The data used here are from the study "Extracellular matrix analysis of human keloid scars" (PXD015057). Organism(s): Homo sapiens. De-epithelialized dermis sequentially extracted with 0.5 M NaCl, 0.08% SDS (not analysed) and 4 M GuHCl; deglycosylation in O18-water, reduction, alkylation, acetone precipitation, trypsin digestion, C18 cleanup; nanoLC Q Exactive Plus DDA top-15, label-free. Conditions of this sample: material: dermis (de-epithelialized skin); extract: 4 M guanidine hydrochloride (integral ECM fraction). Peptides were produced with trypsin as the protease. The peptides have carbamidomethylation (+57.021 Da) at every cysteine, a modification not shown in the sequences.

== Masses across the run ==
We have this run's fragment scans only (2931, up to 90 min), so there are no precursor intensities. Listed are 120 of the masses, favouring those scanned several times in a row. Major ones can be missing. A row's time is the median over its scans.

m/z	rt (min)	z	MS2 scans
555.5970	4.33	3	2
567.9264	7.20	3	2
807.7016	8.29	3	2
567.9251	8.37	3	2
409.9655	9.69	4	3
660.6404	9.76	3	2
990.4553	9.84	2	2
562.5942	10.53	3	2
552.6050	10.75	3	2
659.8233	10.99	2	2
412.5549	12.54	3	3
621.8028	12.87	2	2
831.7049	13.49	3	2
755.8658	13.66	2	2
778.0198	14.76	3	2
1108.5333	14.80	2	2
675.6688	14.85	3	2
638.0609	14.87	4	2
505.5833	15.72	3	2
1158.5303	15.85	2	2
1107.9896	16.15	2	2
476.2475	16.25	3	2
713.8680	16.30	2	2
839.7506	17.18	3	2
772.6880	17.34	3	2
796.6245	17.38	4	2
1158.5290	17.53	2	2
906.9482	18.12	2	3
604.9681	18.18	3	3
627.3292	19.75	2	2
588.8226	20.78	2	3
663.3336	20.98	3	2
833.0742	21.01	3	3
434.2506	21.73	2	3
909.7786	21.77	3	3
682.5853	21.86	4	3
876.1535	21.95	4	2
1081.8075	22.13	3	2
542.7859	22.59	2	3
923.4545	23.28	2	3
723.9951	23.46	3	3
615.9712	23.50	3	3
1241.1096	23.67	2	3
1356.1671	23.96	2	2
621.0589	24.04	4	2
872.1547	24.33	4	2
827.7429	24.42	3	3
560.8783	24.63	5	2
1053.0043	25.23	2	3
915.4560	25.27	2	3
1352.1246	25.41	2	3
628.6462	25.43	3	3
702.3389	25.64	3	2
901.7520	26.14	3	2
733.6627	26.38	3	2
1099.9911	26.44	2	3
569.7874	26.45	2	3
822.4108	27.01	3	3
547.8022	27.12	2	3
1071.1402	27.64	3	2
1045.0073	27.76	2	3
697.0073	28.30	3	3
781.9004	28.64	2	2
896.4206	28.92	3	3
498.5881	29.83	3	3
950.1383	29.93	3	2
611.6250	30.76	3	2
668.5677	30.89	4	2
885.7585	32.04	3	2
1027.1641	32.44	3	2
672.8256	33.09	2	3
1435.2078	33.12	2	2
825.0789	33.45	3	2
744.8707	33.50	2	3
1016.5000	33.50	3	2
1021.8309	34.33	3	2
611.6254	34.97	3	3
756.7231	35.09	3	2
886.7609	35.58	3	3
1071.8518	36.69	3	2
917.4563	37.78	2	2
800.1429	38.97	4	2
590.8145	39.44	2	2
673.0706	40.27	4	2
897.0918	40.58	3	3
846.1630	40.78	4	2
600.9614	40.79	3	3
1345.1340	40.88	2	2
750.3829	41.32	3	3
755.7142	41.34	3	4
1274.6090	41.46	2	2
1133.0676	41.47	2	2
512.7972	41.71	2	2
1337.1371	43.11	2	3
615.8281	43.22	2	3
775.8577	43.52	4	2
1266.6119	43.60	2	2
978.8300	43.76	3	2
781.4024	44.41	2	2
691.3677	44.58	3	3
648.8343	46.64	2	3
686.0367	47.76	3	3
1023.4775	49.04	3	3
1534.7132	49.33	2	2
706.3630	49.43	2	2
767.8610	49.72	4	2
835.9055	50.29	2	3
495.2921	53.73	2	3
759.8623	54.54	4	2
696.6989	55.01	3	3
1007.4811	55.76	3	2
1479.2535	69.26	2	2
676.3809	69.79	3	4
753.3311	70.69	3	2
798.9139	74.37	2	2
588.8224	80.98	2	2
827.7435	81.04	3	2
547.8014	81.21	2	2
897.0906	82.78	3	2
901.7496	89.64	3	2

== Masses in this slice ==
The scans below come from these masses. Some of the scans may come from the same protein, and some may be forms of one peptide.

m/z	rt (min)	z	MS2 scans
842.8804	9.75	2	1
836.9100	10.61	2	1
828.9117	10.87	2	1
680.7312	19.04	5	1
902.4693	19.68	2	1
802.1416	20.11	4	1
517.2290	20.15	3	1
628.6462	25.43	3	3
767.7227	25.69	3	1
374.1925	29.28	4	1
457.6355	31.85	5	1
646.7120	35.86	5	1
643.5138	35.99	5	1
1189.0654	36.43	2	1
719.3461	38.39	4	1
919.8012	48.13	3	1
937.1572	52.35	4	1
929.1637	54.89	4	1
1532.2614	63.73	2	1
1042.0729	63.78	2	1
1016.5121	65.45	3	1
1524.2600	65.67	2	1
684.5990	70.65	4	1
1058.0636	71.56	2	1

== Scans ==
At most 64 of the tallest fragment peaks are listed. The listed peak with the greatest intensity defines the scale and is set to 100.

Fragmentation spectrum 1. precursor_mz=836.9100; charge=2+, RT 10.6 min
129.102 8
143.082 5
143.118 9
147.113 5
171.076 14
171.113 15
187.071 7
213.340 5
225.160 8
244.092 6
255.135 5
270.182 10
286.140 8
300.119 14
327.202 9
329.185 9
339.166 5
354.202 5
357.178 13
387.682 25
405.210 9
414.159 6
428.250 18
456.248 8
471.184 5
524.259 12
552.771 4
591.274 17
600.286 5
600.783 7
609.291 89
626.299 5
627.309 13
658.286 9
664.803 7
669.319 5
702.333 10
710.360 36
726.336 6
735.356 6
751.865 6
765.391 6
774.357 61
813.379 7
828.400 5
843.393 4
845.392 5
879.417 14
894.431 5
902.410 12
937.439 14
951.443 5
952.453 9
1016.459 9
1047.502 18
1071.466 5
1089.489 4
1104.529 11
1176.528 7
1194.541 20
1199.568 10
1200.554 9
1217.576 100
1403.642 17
Fragment assignments: none made
What it could be: no reliable match

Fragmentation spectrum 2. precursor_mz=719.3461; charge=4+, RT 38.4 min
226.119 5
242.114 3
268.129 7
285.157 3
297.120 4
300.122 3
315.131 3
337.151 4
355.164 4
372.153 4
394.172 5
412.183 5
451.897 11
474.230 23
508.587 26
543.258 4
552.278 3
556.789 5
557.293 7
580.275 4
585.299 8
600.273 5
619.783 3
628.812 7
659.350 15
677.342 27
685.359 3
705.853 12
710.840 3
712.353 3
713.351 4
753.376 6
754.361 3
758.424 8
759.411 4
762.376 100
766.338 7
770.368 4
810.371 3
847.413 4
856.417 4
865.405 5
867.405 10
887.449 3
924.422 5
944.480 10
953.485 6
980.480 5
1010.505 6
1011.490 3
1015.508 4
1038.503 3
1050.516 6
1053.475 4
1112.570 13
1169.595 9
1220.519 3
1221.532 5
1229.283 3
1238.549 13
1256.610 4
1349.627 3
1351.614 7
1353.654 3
Fragment assignments:
474.230 → y4
659.350 → y6
758.424 → y7
887.449 → y8
944.480 → y9
1015.508 → y10
1112.570 → y11
556.789 → y11++
1169.595 → y12
585.299 → y12++
1256.610 → y13
628.812 → y13++
1353.654 → y14
677.342 → y14++
451.897 → y14+++
705.853 → y15++
762.376 → y16++
508.587 → y16+++
847.413 → y18++
315.131 → b3
372.153 → b4
1053.475 → b11
1238.549 → b13
1351.614 → b14
753.376 → y16-H2O++
297.120 → b3-H2O
1220.519 → b13-H2O
1221.532 → b13-NH3
226.119 → GPA internal
242.114 → GPS internal
268.129 → GPP[+15.9949] internal
300.122 → P[+15.9949]GE internal
355.164 → P[+15.9949]GPS internal
412.183 → EQGP internal
543.258 → PP[+15.9949]GFQ internal
What it could be:
- GEQGPP[+15.9949]GPP[+15.9949]GFQGLP[+15.9949]GPSGPAGEVGKP[+15.9949]GER (0.60)
- anything else (0.40)
Protein: Collagen alpha-2(I) chain (COL1A2, P08123), if the peptide is right

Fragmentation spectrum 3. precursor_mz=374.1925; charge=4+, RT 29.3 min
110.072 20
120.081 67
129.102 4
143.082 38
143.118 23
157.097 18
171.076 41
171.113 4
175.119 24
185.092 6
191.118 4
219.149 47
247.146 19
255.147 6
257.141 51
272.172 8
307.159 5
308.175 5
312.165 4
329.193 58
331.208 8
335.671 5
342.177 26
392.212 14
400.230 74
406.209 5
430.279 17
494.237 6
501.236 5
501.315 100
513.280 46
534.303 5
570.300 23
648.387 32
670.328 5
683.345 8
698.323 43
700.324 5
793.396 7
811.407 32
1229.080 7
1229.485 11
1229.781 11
Fragment assignments:
175.119 → y1
272.172 → y2
329.193 → y3
400.230 → y4
513.280 → y5
257.141 → y5++
570.300 → y6
683.345 → y7
342.177 → y7++
171.113 → b2
308.175 → b3
494.237 → b5
698.323 → b7
811.407 → b8
406.209 → b8++
255.147 → y2-NH3
312.165 → y3-NH3
793.396 → b8-H2O
143.118 → a2
670.328 → a7
143.082 → P[+15.9949]G-CO internal
157.097 → P[+15.9949]A-CO internal
171.076 → P[+15.9949]G internal
185.092 → P[+15.9949]A internal
110.072 → H immonium
120.081 → F immonium
What it could be:
- GLHGEFGLP[+15.9949]GP[+15.9949]AGPR (0.90)
Protein: Collagen alpha-2(I) chain (COL1A2, P08123)

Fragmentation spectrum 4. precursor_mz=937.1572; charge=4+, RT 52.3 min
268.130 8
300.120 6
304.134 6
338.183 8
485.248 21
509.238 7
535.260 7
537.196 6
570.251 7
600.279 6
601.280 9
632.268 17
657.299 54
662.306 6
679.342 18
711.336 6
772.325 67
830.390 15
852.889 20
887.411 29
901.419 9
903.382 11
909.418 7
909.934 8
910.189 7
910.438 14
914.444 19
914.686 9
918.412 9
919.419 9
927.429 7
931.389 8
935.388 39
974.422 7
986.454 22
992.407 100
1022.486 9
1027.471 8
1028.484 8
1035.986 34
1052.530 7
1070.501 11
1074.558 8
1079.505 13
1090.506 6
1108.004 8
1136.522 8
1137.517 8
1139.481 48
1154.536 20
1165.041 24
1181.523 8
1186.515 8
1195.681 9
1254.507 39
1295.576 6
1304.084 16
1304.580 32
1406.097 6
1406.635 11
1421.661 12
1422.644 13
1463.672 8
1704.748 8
Fragment assignments:
338.183 → y2
485.248 → y3
600.279 → y4
657.299 → y5
772.325 → y6
935.388 → y7
992.407 → y8
1139.481 → y9
570.251 → y9++
1254.507 → y10
662.306 → b7
830.390 → b9
887.411 → b10
1154.536 → b13
1421.661 → b16
711.336 → b16++
1704.748 → b19
852.889 → b19++
901.419 → b20++
986.454 → b22++
1035.986 → b23++
1079.505 → b24++
1108.004 → b25++
1136.522 → b26++
1165.041 → b27++
1304.084 → b29++
1137.517 → b13-NH3
1027.471 → b23-NH3++
1070.501 → b24-H2O++
1295.576 → b29-NH3++
268.130 → GPP[+15.9949] internal
1304.580 → b29++ isotope
What it could be:
- GPQGHQGPAGPP[+15.9949]GPP[+15.9949]GP[+15.9949]P[+15.9949]GPP[+15.9949]GVSGGGYDFGYDGDFYR (0.55)
- anything else (0.45)
Protein: Collagen alpha-2(I) chain (COL1A2, P08123), if the peptide is right

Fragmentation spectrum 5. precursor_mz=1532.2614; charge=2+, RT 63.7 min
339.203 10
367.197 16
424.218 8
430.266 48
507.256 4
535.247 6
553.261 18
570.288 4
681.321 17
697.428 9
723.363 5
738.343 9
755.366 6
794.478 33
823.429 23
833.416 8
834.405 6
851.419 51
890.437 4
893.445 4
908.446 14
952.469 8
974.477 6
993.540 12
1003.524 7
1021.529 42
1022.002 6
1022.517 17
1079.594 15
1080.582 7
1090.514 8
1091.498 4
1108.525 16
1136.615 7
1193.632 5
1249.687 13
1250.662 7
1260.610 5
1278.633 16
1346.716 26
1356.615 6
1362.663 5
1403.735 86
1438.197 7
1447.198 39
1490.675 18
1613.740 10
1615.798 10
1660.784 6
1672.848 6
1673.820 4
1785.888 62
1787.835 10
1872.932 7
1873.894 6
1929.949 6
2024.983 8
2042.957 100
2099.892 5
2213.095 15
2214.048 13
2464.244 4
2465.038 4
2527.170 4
Fragment assignments:
430.266 → y4
697.428 → y7
794.478 → y8
1079.594 → y11
1136.615 → y12
1346.716 → y14
1403.735 → y15
1615.798 → y17
1672.848 → y18
1785.888 → y19
893.445 → y19++
1872.932 → y20
1929.949 → y21
1022.002 → y22++
2213.095 → y24
1447.198 → y31++
723.363 → b8
851.419 → b9
908.446 → b10
1021.529 → b11
1278.633 → b14
1660.784 → b18
2024.983 → y22-H2O
1438.197 → y31-H2O++
833.416 → b9-H2O
834.405 → b9-NH3
890.437 → b10-H2O
1003.524 → b11-H2O
1260.610 → b14-H2O
823.429 → a9
993.540 → a11
367.197 → P[+15.9949]GPV internal
424.218 → P[+15.9949]GPVG internal
553.261 → P[+15.9949]GPVGE internal
What it could be:
- GIP[+15.9949]GPVGEQGLP[+15.9949]GSP[+15.9949]GPDGPP[+15.9949]GPMGPPGLP[+15.9949]GLK (0.60)
- anything else (0.40)
Protein: Collagen alpha-1(V) chain (COL5A1, P20908), if the peptide is right

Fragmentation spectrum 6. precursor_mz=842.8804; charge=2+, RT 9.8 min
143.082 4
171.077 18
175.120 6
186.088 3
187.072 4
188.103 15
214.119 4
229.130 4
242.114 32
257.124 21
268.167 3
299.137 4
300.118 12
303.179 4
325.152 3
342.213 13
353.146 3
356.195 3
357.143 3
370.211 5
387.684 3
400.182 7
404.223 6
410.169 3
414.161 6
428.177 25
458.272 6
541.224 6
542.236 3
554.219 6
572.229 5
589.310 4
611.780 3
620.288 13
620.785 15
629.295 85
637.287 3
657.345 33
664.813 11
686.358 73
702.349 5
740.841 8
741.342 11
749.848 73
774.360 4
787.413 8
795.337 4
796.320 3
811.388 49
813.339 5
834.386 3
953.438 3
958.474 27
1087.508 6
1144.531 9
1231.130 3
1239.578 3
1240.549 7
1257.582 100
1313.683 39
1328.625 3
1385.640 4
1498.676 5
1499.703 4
Fragment assignments:
175.120 → y1
303.179 → y3
404.223 → y4
589.310 → y6
686.358 → y7
787.413 → y8
958.474 → y10
1087.508 → y11
1144.531 → y12
1257.582 → y13
629.295 → y13++
1328.625 → y14
664.813 → y14++
1385.640 → y15
1498.676 → y16
749.848 → y16++
187.072 → b2
300.118 → b3
357.143 → b4
428.177 → b5
541.224 → b6
229.130 → y2-NH3
1239.578 → y13-H2O
1240.549 → y13-NH3
620.288 → y13-H2O++
620.785 → y13-NH3++
740.841 → y16-H2O++
741.342 → y16-NH3++
410.169 → b5-H2O
400.182 → a5
143.082 → P[+15.9949]G-CO internal
171.077 → P[+15.9949]G internal
186.088 → GQ internal
242.114 → P[+15.9949]GA internal
299.137 → GAP[+15.9949]G internal
414.161 → P[+15.9949]GEN internal
572.229 → P[+15.9949]GENGT internal
What it could be:
- GEP[+15.9949]GAP[+15.9949]GENGTPGQTGAR (0.90)
Protein: Collagen alpha-2(I) chain (COL1A2, P08123)

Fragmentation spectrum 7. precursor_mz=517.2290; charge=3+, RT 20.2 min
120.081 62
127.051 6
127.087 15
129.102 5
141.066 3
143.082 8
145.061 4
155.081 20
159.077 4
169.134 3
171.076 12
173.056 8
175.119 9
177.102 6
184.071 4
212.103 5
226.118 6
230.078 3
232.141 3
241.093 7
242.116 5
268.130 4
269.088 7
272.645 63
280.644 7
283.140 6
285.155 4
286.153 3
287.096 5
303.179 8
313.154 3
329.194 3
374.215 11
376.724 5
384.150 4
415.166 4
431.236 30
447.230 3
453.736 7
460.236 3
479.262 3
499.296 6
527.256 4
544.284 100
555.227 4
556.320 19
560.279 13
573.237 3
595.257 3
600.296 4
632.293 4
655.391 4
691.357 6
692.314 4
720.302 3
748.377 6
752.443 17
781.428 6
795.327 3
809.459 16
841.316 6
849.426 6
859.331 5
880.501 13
Fragment assignments:
175.119 → y1
232.141 → y2
303.179 → y3
374.215 → y4
431.236 → y5
544.284 → y6
272.645 → y6++
691.357 → y7
748.377 → y8
849.426 → y9
632.293 → y13++
173.056 → b2
230.078 → b3
287.096 → b4
384.150 → b5
859.331 → b10
286.153 → y3-NH3
527.256 → y6-NH3
600.296 → y13-CH4SO++
269.088 → b4-H2O
795.327 → b10-CH4SO
841.316 → b10-H2O
145.061 → a2
127.087 → GP-CO internal
141.066 → TG-H2O internal
143.082 → AA internal
155.081 → GP internal
159.077 → TG internal
171.076 → P[+15.9949]G internal
212.103 → GGP internal
242.116 → P[+15.9949]GA internal
268.130 → GPP[+15.9949] internal
313.154 → P[+15.9949]GAA internal
415.166 → PP[+15.9949]GM[+15.9949] internal
573.237 → PP[+15.9949]GM[+15.9949]TG internal
120.081 → F immonium
What it could be:
- GDGGPP[+15.9949]GM[+15.9949]TGFP[+15.9949]GAAGR (0.60)
- GDGGP[+15.9949]P[+15.9949]GMTGFP[+15.9949]GAAGR (0.10)
- anything else (0.30)
Protein: Collagen alpha-2(I) chain (COL1A2, P08123), if the peptide is right

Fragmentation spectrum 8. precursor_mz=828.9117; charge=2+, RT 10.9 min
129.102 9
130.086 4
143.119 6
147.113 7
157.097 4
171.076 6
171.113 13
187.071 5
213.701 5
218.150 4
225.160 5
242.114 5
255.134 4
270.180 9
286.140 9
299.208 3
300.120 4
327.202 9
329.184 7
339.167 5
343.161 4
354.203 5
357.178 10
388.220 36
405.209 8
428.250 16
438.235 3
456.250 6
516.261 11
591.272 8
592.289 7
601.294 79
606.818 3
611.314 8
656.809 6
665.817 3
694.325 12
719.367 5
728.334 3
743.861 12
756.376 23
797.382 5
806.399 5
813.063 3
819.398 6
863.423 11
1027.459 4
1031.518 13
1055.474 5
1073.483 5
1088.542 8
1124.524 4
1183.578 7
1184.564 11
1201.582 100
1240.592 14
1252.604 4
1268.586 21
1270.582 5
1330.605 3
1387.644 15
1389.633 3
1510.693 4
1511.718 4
Fragment assignments:
147.113 → y1
405.209 → y4
591.272 → y6
719.367 → y7
806.399 → y8
863.423 → y9
1031.518 → y11
516.261 → y11++
1088.542 → y12
1201.582 → y13
601.294 → y13++
1330.605 → y14
665.817 → y14++
1387.644 → y15
694.325 → y15++
743.861 → y16++
171.113 → b2
270.180 → b3
327.202 → b4
456.250 → b5
1252.604 → b14
1510.693 → b17
129.102 → y1-H2O
130.086 → y1-NH3
1183.578 → y13-H2O
1184.564 → y13-NH3
592.289 → y13-H2O++
656.809 → y14-H2O++
438.235 → b5-H2O
143.119 → a2
299.208 → a4
428.250 → a5
157.097 → VG internal
171.076 → P[+15.9949]G internal
187.071 → GE internal
286.140 → VGE internal
300.120 → GEP[+15.9949] internal
339.167 → P[+15.9949]GPA internal
What it could be:
- GLVGEP[+15.9949]GPAGSKGESGNK (0.90)
Protein: Collagen alpha-2(I) chain (COL1A2, P08123)

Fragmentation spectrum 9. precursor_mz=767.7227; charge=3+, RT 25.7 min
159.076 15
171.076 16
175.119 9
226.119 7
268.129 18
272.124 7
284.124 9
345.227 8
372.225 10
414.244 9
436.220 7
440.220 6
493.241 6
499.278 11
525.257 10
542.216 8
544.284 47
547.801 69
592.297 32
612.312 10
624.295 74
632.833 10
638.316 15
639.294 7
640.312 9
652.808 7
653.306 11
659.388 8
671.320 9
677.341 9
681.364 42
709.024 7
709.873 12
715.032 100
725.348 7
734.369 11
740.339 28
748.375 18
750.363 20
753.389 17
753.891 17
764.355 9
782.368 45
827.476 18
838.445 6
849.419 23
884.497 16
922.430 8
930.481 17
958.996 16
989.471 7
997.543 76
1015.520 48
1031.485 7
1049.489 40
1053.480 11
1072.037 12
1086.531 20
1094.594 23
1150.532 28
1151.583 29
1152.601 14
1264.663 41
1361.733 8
Fragment assignments:
175.119 → y1
345.227 → y3
659.388 → y6
827.476 → y8
414.244 → y8++
884.497 → y9
997.543 → y10
499.278 → y10++
1094.594 → y11
547.801 → y11++
1264.663 → y13
632.833 → y13++
1361.733 → y14
681.364 → y14++
709.873 → y15++
753.389 → y16++
838.445 → y18++
930.481 → y20++
958.996 → y21++
1015.520 → y22++
1072.037 → y23++
715.032 → y23+++
159.076 → b2
272.124 → b3
1150.532 → b13
922.430 → b11-H2O
171.076 → GP[+15.9949] internal
226.119 → GPA internal
268.129 → P[+15.9949]GP internal
284.124 → GP[+15.9949]P[+15.9949] internal
436.220 → PP[+15.9949]GPA internal
493.241 → PP[+15.9949]GPAG internal
753.891 → y16++ isotope
What it could be:
- TGP[+15.9949]P[+15.9949]GPSGISGPP[+15.9949]GPP[+15.9949]GPAGKEGLR (0.90)
Protein: Collagen alpha-2(I) chain (COL1A2, P08123)

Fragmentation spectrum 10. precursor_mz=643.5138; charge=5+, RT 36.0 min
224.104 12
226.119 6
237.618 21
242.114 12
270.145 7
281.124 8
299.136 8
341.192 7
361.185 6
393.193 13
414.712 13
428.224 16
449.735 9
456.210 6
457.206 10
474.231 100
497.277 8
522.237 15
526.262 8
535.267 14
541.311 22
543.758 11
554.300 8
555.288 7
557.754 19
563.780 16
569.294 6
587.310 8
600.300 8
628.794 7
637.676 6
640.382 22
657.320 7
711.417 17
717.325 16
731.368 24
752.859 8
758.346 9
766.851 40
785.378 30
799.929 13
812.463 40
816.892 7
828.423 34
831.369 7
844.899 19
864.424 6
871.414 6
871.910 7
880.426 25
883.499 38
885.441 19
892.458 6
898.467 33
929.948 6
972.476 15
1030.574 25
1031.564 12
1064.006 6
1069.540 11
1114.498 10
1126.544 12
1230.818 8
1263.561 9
Fragment assignments:
361.185 → y3
474.231 → y4
237.618 → y4++
587.310 → y5
731.368 → y7
828.423 → y8
414.712 → y8++
885.441 → y9
972.476 → y10
1069.540 → y11
535.267 → y11++
1126.544 → y12
563.780 → y12++
242.114 → b3
299.136 → b4
1263.561 → b14
717.325 → b16++
766.851 → b17++
844.899 → b19++
880.426 → b20++
929.948 → b21++
457.206 → y4-NH3
526.262 → y11-H2O++
224.104 → b3-H2O
281.124 → b4-H2O
758.346 → b17-NH3++
871.414 → b20-H2O++
871.910 → b20-NH3++
1064.006 → b25-H2O++
226.119 → AGP internal
270.145 → P[+15.9949]GV internal
What it could be:
- GPSGPP[+15.9949]GPDGNKGEP[+15.9949]GVVGAVGTAGPSGPSGLP[+15.9949]GER (0.35)
- anything else (0.65)
Protein: Collagen alpha-2(I) chain (COL1A2, P08123), if the peptide is right

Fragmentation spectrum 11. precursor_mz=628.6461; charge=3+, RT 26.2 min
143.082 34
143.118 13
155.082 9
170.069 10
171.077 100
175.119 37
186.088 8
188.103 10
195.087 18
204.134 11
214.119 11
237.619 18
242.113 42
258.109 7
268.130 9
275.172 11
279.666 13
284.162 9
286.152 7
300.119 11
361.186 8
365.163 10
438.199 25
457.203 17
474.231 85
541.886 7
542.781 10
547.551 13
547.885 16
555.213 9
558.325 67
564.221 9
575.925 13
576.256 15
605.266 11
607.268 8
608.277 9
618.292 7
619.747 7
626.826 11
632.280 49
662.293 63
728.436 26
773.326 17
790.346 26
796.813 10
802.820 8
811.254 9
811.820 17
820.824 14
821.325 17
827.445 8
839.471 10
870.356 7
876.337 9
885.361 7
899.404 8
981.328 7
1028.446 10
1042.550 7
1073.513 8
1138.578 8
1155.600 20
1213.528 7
Fragment assignments:
204.134 → y2
275.172 → y3
558.325 → y6
279.666 → y6++
728.436 → y8
1042.550 → y11
1155.600 → y12
626.826 → y13++
195.087 → b2
365.163 → b4
632.280 → b7
899.404 → b10
1028.446 → b11
1213.528 → b13
607.268 → b13++
839.471 → y9-NH3
1138.578 → y12-NH3
268.130 → P[+15.9949]GP internal
284.162 → GLP[+15.9949] internal
300.119 → P[+15.9949]GE internal
438.199 → P[+15.9949]GPP[+15.9949]G internal
What it could be:
- GHP[+15.9949]GPP[+15.9949]GPP[+15.9949]GEQGLP[+15.9949]GLAGK (0.65)
- anything else (0.35)
Protein: Collagen alpha-1(V) chain (COL5A1, P20908), if the peptide is right

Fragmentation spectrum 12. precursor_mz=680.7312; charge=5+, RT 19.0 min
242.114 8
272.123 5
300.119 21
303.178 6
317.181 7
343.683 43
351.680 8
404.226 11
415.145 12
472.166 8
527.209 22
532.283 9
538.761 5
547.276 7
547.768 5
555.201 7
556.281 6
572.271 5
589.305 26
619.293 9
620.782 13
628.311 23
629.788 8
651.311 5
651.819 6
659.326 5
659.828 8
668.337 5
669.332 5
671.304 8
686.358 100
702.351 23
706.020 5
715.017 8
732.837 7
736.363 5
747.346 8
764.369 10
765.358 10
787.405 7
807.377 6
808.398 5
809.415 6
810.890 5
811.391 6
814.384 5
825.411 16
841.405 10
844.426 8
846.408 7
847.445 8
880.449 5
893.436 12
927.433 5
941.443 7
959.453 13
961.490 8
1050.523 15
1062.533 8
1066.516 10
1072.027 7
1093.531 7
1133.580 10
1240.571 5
Fragment assignments: none made
What it could be: no peptide assigned

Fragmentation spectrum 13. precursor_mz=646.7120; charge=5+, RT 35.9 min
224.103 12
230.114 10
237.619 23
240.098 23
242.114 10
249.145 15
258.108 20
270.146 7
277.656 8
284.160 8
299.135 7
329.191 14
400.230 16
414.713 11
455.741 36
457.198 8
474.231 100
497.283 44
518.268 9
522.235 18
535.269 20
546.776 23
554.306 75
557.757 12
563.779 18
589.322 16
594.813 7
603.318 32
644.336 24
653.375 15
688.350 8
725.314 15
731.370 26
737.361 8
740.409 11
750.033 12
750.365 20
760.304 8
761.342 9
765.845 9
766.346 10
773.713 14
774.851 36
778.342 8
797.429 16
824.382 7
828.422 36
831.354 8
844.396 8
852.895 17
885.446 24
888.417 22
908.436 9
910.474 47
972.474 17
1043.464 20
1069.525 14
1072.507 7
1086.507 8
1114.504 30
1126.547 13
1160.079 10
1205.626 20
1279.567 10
Fragment assignments:
474.231 → y4
237.619 → y4++
644.336 → y6
731.370 → y7
828.422 → y8
414.713 → y8++
885.446 → y9
972.474 → y10
1069.525 → y11
535.269 → y11++
1126.547 → y12
563.779 → y12++
242.114 → b3
299.135 → b4
1279.567 → b14
725.314 → b16++
774.851 → b17++
824.382 → b18++
852.895 → b19++
888.417 → b20++
457.198 → y4-NH3
910.474 → y21-H2O++
224.103 → b3-H2O
765.845 → b17-H2O++
766.346 → b17-NH3++
1072.507 → b25-NH3++
230.114 → GTA internal
270.146 → P[+15.9949]GV internal
284.160 → GLP[+15.9949] internal
What it could be:
- GPSGPP[+15.9949]GP[+15.9949]DGNKGEP[+15.9949]GVVGAVGTAGPSGPSGLP[+15.9949]GER (0.15)
- GPSGP[+15.9949]P[+15.9949]GPDGNKGEP[+15.9949]GVVGAVGTAGPSGPSGLP[+15.9949]GER (0.15)
- anything else (0.70)
Protein: Collagen alpha-2(I) chain (COL1A2, P08123), if the peptide is right

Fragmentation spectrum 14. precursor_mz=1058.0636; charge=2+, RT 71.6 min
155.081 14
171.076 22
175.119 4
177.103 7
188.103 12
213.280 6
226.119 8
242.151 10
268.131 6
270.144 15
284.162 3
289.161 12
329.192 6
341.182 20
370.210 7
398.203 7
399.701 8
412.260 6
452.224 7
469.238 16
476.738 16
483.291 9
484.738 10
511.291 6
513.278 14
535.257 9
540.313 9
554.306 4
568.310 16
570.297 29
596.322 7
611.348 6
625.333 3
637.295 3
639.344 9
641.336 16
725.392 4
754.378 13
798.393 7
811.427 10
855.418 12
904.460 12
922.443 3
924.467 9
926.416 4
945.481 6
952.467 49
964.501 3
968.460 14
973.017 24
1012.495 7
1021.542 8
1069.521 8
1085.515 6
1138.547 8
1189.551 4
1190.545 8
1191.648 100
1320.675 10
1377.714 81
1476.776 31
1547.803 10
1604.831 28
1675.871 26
Fragment assignments:
175.119 → y1
513.278 → y5
570.297 → y6
641.336 → y7
811.427 → y9
1191.648 → y13
596.322 → y13++
1320.675 → y14
1377.714 → y15
1476.776 → y16
1547.803 → y17
1604.831 → y18
1675.871 → y19
973.017 → y22++
284.162 → b3
341.182 → b4
511.291 → b6
568.310 → b7
639.344 → b8
924.467 → b11
964.501 → y22-NH3++
483.291 → a6
540.313 → a7
611.348 → a8
155.081 → GP internal
171.076 → P[+15.9949]G internal
226.119 → AGP internal
242.151 → GIA internal
268.131 → P[+15.9949]GP internal
270.144 → P[+15.9949]GV internal
398.203 → P[+15.9949]GVAG internal
469.238 → P[+15.9949]GVAGA internal
What it could be:
- GLP[+15.9949]GVAGAVGEP[+15.9949]GPLGIAGPP[+15.9949]GAR (0.65)
- GLP[+15.9949]GVAGAVGEPGP[+15.9949]LGIAGPP[+15.9949]GAR (0.05)
- anything else (0.30)
Protein: Collagen alpha-2(I) chain (COL1A2, P08123), if the peptide is right

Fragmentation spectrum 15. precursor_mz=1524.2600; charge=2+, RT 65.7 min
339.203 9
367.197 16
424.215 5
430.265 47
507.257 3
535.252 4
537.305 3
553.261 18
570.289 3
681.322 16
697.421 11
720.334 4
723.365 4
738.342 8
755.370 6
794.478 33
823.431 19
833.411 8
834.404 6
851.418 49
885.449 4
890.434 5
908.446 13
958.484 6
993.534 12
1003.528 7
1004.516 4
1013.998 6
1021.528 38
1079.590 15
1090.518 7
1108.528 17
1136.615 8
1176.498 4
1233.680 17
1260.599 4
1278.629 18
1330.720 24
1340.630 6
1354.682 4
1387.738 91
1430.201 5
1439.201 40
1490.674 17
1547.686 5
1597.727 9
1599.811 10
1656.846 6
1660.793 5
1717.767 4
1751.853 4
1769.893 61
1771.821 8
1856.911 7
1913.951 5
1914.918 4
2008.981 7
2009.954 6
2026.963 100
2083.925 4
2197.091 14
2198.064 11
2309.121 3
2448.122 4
Fragment assignments:
430.265 → y4
697.421 → y7
794.478 → y8
1079.590 → y11
1136.615 → y12
1233.680 → y13
1330.720 → y14
1387.738 → y15
1599.811 → y17
1656.846 → y18
1769.893 → y19
885.449 → y19++
1856.911 → y20
1913.951 → y21
2026.963 → y22
1013.998 → y22++
2197.091 → y24
1439.201 → y31++
537.305 → b6
723.365 → b8
851.418 → b9
908.446 → b10
1021.528 → b11
1278.629 → b14
1660.793 → b18
2448.122 → b27
1751.853 → y19-H2O
2008.981 → y22-H2O
2009.954 → y22-NH3
1090.518 → y24-NH3++
1430.201 → y31-H2O++
833.411 → b9-H2O
834.404 → b9-NH3
890.434 → b10-H2O
1003.528 → b11-H2O
1004.516 → b11-NH3
1260.599 → b14-H2O
823.431 → a9
993.534 → a11
367.197 → P[+15.9949]GPV internal
424.215 → P[+15.9949]GPVG internal
553.261 → P[+15.9949]GPVGE internal
What it could be:
- GIP[+15.9949]GPVGEQGLP[+15.9949]GSP[+15.9949]GPDGPPGPMGPPGLP[+15.9949]GLK (0.65)
- anything else (0.35)
Protein: Collagen alpha-1(V) chain (COL5A1, P20908), if the peptide is right

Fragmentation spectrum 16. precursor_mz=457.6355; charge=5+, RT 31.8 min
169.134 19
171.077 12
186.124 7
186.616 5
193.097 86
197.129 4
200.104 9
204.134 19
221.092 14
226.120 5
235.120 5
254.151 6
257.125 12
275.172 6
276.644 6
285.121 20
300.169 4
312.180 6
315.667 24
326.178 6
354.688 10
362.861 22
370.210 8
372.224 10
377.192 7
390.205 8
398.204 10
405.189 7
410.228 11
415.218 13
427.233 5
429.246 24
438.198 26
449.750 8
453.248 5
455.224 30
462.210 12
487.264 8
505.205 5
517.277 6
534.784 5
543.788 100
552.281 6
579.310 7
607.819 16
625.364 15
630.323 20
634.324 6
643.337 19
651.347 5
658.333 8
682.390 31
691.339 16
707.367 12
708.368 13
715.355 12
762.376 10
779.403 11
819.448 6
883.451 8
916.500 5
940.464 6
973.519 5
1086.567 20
Fragment assignments:
204.134 → y2
275.172 → y3
372.224 → y4
186.616 → y4++
429.246 → y5
625.364 → y7
682.390 → y8
819.448 → y9
410.228 → y9++
916.500 → y10
973.519 → y11
487.264 → y11++
1086.567 → y12
543.788 → y12++
362.861 → y12+++
579.310 → y13++
607.819 → y14++
643.337 → y15++
707.367 → y17++
221.092 → b2
505.205 → b5
186.124 → y2-H2O
193.097 → a2
169.134 → PV-CO internal
171.077 → P[+15.9949]G internal
197.129 → PV internal
200.104 → GAA internal
226.120 → GPA internal
235.120 → PH internal
254.151 → GPV internal
257.125 → GAAG internal
285.121 → P[+15.9949]GN internal
398.204 → P[+15.9949]GNI internal
405.189 → P[+15.9949]GPH internal
453.248 → PVGAAG internal
455.224 → P[+15.9949]GNIG internal
462.210 → P[+15.9949]GPHG internal
552.281 → P[+15.9949]GNIGP internal
What it could be:
- GYP[+15.9949]GNIGPVGAAGAP[+15.9949]GPHGPVGPAGK (0.70)
- anything else (0.30)
Protein: Collagen alpha-2(I) chain (COL1A2, P08123), if the peptide is right

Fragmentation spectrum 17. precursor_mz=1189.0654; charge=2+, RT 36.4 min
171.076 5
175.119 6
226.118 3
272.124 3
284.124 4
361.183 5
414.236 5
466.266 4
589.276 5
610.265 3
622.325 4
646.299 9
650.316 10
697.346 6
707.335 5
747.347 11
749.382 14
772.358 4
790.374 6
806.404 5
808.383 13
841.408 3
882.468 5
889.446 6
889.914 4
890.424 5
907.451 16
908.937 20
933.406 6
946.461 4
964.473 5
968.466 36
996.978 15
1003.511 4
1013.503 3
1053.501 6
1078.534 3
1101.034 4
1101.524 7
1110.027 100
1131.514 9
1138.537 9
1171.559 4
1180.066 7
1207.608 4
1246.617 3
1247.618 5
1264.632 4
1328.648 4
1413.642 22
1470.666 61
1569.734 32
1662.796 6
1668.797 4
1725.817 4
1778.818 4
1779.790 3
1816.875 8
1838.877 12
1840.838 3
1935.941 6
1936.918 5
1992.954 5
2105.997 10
Fragment assignments:
175.119 → y1
361.183 → y3
589.276 → y5
646.299 → y6
747.347 → y7
933.406 → y9
1131.514 → y11
1413.642 → y14
1470.666 → y15
1569.734 → y16
1668.797 → y17
1725.817 → y18
1838.877 → y19
1935.941 → y20
968.466 → y20++
1992.954 → y21
996.978 → y21++
2105.997 → y22
1053.501 → y22++
1110.027 → y23++
1138.537 → y24++
272.124 → b3
808.383 → b9
907.451 → b10
964.473 → b11
1246.617 → b14
1101.524 → y23-NH3++
790.374 → b9-H2O
889.446 → b10-H2O
946.461 → b11-H2O
1180.066 → precursor-H2O++
171.076 → GP[+15.9949] internal
226.118 → PQ internal
284.124 → GP[+15.9949]P[+15.9949] internal
466.266 → PP[+15.9949]GVV internal
1247.618 → b14 isotope
What it could be:
- TGP[+15.9949]P[+15.9949]GPP[+15.9949]GVVGPQGPTGETGPMGER (0.90)
Protein: Collagen alpha-1(V) chain (COL5A1, P20908)

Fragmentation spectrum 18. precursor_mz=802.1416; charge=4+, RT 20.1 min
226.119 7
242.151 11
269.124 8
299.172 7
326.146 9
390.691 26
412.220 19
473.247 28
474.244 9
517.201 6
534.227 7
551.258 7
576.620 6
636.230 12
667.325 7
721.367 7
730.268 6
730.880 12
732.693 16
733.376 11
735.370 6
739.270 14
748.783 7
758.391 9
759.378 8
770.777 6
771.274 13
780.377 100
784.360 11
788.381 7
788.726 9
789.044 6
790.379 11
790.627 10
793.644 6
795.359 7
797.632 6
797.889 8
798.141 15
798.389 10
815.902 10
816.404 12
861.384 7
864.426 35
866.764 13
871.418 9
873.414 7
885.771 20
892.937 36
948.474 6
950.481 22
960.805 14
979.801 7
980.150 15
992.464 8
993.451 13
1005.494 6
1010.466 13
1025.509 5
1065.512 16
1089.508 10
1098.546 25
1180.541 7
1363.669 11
Fragment assignments:
473.247 → y4
667.325 → y6
780.377 → y7
390.691 → y7++
950.481 → y9
1065.512 → y10
1363.669 → y13
759.378 → y15++
815.902 → y16++
864.426 → y17++
576.620 → y17+++
892.937 → y18++
1098.546 → y22++
732.693 → y22+++
866.764 → y26+++
885.771 → y27+++
960.805 → y29+++
979.801 → y30+++
269.124 → b3
326.146 → b4
551.258 → b6
1010.466 → b11
1180.541 → b13
788.381 → b17++
873.414 → b19++
948.474 → y19-NH3++
534.227 → b6-NH3
992.464 → b11-H2O
993.451 → b11-NH3
797.632 → precursor-H2O++++
797.889 → precursor-NH3++++
226.119 → PQ internal
242.151 → P[+15.9949]K internal
299.172 → GP[+15.9949]K internal
412.220 → P[+15.9949]GP[+15.9949]K internal
798.141 → precursor-NH3++++ isotope
798.389 → precursor-NH3++++ 2nd isotope
816.404 → y16++ isotope
What it could be:
- GPNGPQGPTGFP[+15.9949]GP[+15.9949]KGPP[+15.9949]GPP[+15.9949]GKDGLP[+15.9949]GHP[+15.9949]GQR (0.70)
- anything else (0.30)
Protein: Collagen alpha-1(V) chain (COL5A1, P20908), if the peptide is right

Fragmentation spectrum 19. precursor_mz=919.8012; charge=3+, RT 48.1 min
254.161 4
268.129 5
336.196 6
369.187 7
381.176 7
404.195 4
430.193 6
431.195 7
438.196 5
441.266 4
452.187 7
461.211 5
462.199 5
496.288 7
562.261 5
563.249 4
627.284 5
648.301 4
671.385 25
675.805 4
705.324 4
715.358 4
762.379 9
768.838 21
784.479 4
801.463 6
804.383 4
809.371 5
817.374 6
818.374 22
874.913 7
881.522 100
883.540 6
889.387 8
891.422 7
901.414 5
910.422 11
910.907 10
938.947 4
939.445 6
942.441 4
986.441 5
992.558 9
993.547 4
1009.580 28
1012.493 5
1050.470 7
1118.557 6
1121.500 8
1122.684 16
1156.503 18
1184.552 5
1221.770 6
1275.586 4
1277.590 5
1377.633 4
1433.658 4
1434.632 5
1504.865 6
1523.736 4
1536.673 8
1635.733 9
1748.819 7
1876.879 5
Fragment assignments:
671.385 → y6
336.196 → y6++
784.479 → y7
881.522 → y8
441.266 → y8++
1009.580 → y9
1122.684 → y10
1504.865 → y14
801.463 → y15++
452.187 → b5
889.387 → b10
986.441 → b11
1156.503 → b13
627.284 → b14++
675.805 → b15++
1536.673 → b17
768.838 → b17++
1635.733 → b18
818.374 → b18++
1748.819 → b19
874.913 → b19++
1876.879 → b20
938.947 → b20++
992.558 → y9-NH3
496.288 → y9-H2O++
809.371 → b18-H2O++
268.129 → P[+15.9949]GP internal
381.176 → P[+15.9949]GPP[+15.9949] internal
438.196 → P[+15.9949]GPP[+15.9949]G internal
939.445 → b20++ isotope
What it could be:
- GEAGHP[+15.9949]GPP[+15.9949]GPP[+15.9949]GPPGEVIQPLPIQASR (0.35)
- anything else (0.65)
Protein: Collagen alpha-1(V) chain (COL5A1, P20908), if the peptide is right

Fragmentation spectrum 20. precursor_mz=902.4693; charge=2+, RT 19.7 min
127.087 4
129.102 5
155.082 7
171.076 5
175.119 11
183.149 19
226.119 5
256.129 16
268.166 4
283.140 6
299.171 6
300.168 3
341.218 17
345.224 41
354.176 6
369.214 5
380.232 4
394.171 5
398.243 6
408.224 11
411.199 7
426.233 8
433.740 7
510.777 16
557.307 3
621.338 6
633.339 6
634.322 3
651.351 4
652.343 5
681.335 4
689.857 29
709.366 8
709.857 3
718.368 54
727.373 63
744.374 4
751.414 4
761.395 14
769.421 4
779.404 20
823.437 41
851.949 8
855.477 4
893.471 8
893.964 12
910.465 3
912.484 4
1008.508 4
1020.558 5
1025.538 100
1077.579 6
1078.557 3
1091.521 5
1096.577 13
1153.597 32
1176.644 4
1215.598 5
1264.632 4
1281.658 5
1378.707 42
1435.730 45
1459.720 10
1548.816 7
Fragment assignments:
175.119 → y1
345.224 → y3
557.307 → y5
727.373 → y7
855.477 → y8
912.484 → y9
1025.538 → y10
1096.577 → y11
1153.597 → y12
1281.658 → y13
1378.707 → y14
689.857 → y14++
1435.730 → y15
718.368 → y15++
1548.816 → y16
823.437 → y17++
851.949 → y18++
256.129 → b3
369.214 → b4
426.233 → b5
651.351 → b7
779.404 → b9
1077.579 → b12
1459.720 → b16
709.366 → y7-H2O
1008.508 → y10-NH3
1078.557 → y11-H2O
1264.632 → y13-NH3
709.857 → y15-NH3++
408.224 → b5-H2O
633.339 → b7-H2O
634.322 → b7-NH3
761.395 → b9-H2O
341.218 → a4
398.243 → a5
751.414 → a9
893.471 → precursor-H2O++
893.964 → precursor-NH3++
127.087 → GP-CO internal
155.082 → GP internal
171.076 → P[+15.9949]G internal
226.119 → PQ internal
268.166 → GPI internal
283.140 → GPQ internal
299.171 → P[+15.9949]GK internal
354.176 → PQGA internal
What it could be:
- TGPIGPQGAP[+15.9949]GKP[+15.9949]GPDGLR (0.75)
- anything else (0.25)
Protein: Collagen alpha-1(V) chain (COL5A1, P20908), if the peptide is right

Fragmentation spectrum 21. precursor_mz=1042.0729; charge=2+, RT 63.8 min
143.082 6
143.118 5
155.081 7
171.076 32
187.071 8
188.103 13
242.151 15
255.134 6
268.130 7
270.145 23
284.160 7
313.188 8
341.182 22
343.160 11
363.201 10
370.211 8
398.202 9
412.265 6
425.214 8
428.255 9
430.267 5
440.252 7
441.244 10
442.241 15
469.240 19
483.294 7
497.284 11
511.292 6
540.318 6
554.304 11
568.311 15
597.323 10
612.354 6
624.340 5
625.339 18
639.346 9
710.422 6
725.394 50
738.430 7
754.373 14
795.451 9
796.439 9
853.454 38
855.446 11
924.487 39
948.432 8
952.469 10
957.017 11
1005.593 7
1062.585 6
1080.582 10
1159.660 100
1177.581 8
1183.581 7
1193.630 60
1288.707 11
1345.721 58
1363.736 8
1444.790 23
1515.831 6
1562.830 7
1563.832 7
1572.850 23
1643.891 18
Fragment assignments:
497.284 → y5
554.304 → y6
625.339 → y7
738.430 → y8
1005.593 → y11
1159.660 → y13
1444.790 → y16
1515.831 → y17
1572.850 → y18
1643.891 → y19
957.017 → y22++
284.160 → b3
341.182 → b4
440.252 → b5
511.292 → b6
568.311 → b7
639.346 → b8
795.451 → b10
924.487 → b11
1288.707 → b15
1345.721 → b16
143.118 → a2
313.188 → a4
483.294 → a6
540.318 → a7
143.082 → P[+15.9949]G-CO internal
155.081 → PG internal
171.076 → P[+15.9949]G internal
187.071 → GE internal
242.151 → GIA internal
270.145 → P[+15.9949]GV internal
398.202 → P[+15.9949]GVAG internal
469.240 → P[+15.9949]GVAGA internal
What it could be:
- GLP[+15.9949]GVAGAVGEPGPLGIAGPPGAR (0.90)
Protein: Collagen alpha-2(I) chain (COL1A2, P08123)

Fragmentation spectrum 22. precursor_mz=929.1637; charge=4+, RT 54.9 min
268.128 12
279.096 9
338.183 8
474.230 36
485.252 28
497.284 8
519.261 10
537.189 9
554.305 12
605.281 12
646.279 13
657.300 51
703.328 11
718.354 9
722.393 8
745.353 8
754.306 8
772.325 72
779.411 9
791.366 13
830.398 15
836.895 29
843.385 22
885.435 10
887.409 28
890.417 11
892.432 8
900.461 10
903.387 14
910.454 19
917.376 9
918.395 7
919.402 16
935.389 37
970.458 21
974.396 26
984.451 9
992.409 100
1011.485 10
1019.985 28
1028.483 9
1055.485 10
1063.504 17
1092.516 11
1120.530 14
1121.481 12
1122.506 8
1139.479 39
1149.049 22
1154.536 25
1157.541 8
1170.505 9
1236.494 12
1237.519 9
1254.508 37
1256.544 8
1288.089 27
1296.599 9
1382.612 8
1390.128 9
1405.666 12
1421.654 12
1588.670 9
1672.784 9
Fragment assignments:
338.183 → y2
485.252 → y3
657.300 → y5
772.325 → y6
935.389 → y7
992.409 → y8
1139.479 → y9
1254.508 → y10
605.281 → b6
830.398 → b9
887.409 → b10
984.451 → b11
1154.536 → b13
1405.666 → b16
703.328 → b16++
1672.784 → b19
836.895 → b19++
885.435 → b20++
970.458 → b22++
1019.985 → b23++
1063.504 → b24++
1120.530 → b26++
1149.049 → b27++
1288.089 → b29++
1390.128 → b31++
754.306 → y6-H2O
917.376 → y7-H2O
974.396 → y8-H2O
1121.481 → y9-H2O
1236.494 → y10-H2O
1011.485 → b23-NH3++
268.128 → GPP[+15.9949] internal
279.096 → YD internal
What it could be:
- GPQGHQGPAGPP[+15.9949]GPPGPP[+15.9949]GPP[+15.9949]GVSGGGYDFGYDGDFYR (0.45)
- GPQGHQGPAGPP[+15.9949]GPP[+15.9949]GPPGPP[+15.9949]GVSGGGYDFGYDGDFYR (0.15)
- anything else (0.40)
Protein: Collagen alpha-2(I) chain (COL1A2, P08123), if the peptide is right

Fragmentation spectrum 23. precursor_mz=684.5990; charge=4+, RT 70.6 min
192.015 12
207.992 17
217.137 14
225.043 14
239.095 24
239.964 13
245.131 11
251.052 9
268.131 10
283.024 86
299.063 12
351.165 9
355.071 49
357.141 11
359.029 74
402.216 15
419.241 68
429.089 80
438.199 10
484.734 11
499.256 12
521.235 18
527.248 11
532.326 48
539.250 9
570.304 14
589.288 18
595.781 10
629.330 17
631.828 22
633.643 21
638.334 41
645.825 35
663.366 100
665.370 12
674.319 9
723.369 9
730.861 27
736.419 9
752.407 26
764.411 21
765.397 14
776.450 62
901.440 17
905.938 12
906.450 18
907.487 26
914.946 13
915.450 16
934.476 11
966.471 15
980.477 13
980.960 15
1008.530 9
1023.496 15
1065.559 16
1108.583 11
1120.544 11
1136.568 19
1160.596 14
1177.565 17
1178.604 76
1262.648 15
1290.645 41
Fragment assignments:
419.241 → y3
532.326 → y4
663.366 → y5
776.450 → y6
907.487 → y7
1008.530 → y8
1065.559 → y9
1178.604 → y10
638.334 → y11++
723.369 → y13++
268.131 → b3
764.411 → b8
934.476 → b10
1120.544 → b12
1177.565 → b13
589.288 → b13++
1290.645 → b14
645.825 → b14++
730.861 → b16++
914.946 → b20++
980.477 → b21++
402.216 → y3-NH3
1160.596 → y10-H2O
629.330 → y11-H2O++
905.938 → b20-H2O++
1262.648 → a14
217.137 → ML-CO internal
245.131 → ML internal
357.141 → P[+15.9949]GAD internal
438.199 → P[+15.9949]GPP[+15.9949]G internal
527.248 → P[+15.9949]GADGL internal
539.250 → P[+15.9949]GPP[+15.9949]GT internal
915.450 → b20++ isotope
What it could be:
- GPP[+15.9949]GRP[+15.9949]GLP[+15.9949]GADGLP[+15.9949]GPP[+15.9949]GTMLMLPFR (0.65)
- anything else (0.35)
Protein: Collagen alpha-1(V) chain (COL5A1, P20908) (or a close relative), if the peptide is right

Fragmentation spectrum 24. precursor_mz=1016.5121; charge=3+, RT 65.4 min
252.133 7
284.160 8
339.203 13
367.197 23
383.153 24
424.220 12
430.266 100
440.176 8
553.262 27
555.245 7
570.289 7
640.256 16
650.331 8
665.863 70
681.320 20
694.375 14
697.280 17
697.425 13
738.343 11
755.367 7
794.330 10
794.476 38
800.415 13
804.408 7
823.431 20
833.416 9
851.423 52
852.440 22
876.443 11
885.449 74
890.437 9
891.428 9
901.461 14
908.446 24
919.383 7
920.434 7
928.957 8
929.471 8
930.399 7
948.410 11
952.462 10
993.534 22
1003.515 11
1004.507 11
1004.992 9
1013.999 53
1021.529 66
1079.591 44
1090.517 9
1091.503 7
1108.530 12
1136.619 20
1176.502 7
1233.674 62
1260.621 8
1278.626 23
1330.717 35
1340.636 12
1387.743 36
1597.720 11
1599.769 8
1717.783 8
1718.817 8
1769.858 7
Fragment assignments:
430.266 → y4
697.425 → y7
794.476 → y8
1079.591 → y11
1136.619 → y12
1233.674 → y13
1330.717 → y14
665.863 → y14++
1387.743 → y15
694.375 → y15++
800.415 → y17++
885.449 → y19++
928.957 → y20++
1013.999 → y22++
284.160 → b3
851.423 → b9
908.446 → b10
1021.529 → b11
1278.626 → b14
1717.783 → b19
876.443 → y19-H2O++
1004.992 → y22-H2O++
833.416 → b9-H2O
890.437 → b10-H2O
891.428 → b10-NH3
1003.515 → b11-H2O
1004.507 → b11-NH3
1260.621 → b14-H2O
823.431 → a9
993.534 → a11
252.133 → GPP internal
367.197 → P[+15.9949]GPV internal
424.220 → P[+15.9949]GPVG internal
440.176 → P[+15.9949]GPDG internal
553.262 → P[+15.9949]GPVGE internal
What it could be:
- GIP[+15.9949]GPVGEQGLP[+15.9949]GSP[+15.9949]GPDGPPGPMGPPGLP[+15.9949]GLK (0.35)
- anything else (0.65)
Protein: Collagen alpha-1(V) chain (COL5A1, P20908), if the peptide is right

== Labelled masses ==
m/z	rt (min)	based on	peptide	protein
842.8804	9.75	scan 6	GEP[+15.9949]GAP[+15.9949]GENGTPGQTGAR	COL1A2
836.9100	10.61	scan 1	no label	-
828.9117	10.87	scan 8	GLVGEP[+15.9949]GPAGSKGESGNK	COL1A2
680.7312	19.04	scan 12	no label	-
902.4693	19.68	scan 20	TGPIGPQGAP[+15.9949]GKP[+15.9949]GPDGLR (uncertain)	COL5A1, if the peptide is right
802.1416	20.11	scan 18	GPNGPQGPTGFP[+15.9949]GP[+15.9949]KGPP[+15.9949]GPP[+15.9949]GKDGLP[+15.9949]GHP[+15.9949]GQR (uncertain)	COL5A1, if the peptide is right
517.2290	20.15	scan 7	GDGGPP[+15.9949]GM[+15.9949]TGFP[+15.9949]GAAGR (uncertain)	COL1A2, if the peptide is right
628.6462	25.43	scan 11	GHP[+15.9949]GPP[+15.9949]GPP[+15.9949]GEQGLP[+15.9949]GLAGK (uncertain)	COL5A1, if the peptide is right
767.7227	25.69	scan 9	TGP[+15.9949]P[+15.9949]GPSGISGPP[+15.9949]GPP[+15.9949]GPAGKEGLR	COL1A2
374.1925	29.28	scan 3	GLHGEFGLP[+15.9949]GP[+15.9949]AGPR	COL1A2
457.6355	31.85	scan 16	GYP[+15.9949]GNIGPVGAAGAP[+15.9949]GPHGPVGPAGK (uncertain)	COL1A2, if the peptide is right
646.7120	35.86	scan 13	GPSGPP[+15.9949]GP[+15.9949]DGNKGEP[+15.9949]GVVGAVGTAGPSGPSGLP[+15.9949]GER (only a guess)	COL1A2, if the peptide is right
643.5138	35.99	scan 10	GPSGPP[+15.9949]GPDGNKGEP[+15.9949]GVVGAVGTAGPSGPSGLP[+15.9949]GER (only a guess)	COL1A2, if the peptide is right
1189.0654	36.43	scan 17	TGP[+15.9949]P[+15.9949]GPP[+15.9949]GVVGPQGPTGETGPMGER	COL5A1
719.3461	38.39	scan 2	GEQGPP[+15.9949]GPP[+15.9949]GFQGLP[+15.9949]GPSGPAGEVGKP[+15.9949]GER (uncertain)	COL1A2, if the peptide is right
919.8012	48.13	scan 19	GEAGHP[+15.9949]GPP[+15.9949]GPP[+15.9949]GPPGEVIQPLPIQASR (only a guess)	COL5A1, if the peptide is right
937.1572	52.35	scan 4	GPQGHQGPAGPP[+15.9949]GPP[+15.9949]GP[+15.9949]P[+15.9949]GPP[+15.9949]GVSGGGYDFGYDGDFYR (uncertain)	COL1A2, if the peptide is right
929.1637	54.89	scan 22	GPQGHQGPAGPP[+15.9949]GPPGPP[+15.9949]GPP[+15.9949]GVSGGGYDFGYDGDFYR (only a guess)	COL1A2, if the peptide is right
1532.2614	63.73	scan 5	GIP[+15.9949]GPVGEQGLP[+15.9949]GSP[+15.9949]GPDGPP[+15.9949]GPMGPPGLP[+15.9949]GLK (uncertain)	COL5A1, if the peptide is right
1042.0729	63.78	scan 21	GLP[+15.9949]GVAGAVGEPGPLGIAGPPGAR	COL1A2
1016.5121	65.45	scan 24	GIP[+15.9949]GPVGEQGLP[+15.9949]GSP[+15.9949]GPDGPPGPMGPPGLP[+15.9949]GLK (only a guess)	COL5A1, if the peptide is right
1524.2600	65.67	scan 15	GIP[+15.9949]GPVGEQGLP[+15.9949]GSP[+15.9949]GPDGPPGPMGPPGLP[+15.9949]GLK (uncertain)	COL5A1, if the peptide is right
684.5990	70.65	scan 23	GPP[+15.9949]GRP[+15.9949]GLP[+15.9949]GADGLP[+15.9949]GPP[+15.9949]GTMLMLPFR (uncertain)	COL5A1 (or a close relative), if the peptide is right
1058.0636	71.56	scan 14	GLP[+15.9949]GVAGAVGEP[+15.9949]GPLGIAGPP[+15.9949]GAR (uncertain)	COL1A2, if the peptide is right

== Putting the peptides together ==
- Scans 3, 6, 8, 9 and 21: 5 peptides of Collagen alpha-2(I) chain (COL1A2, P08123). These scans cover residues 199-216, 343-360, 574-588, 795-819 and 883-906 of its 1366 residues. Scans 2, 4, 7, 10, 13, 14, 16 and 22 may belong here too.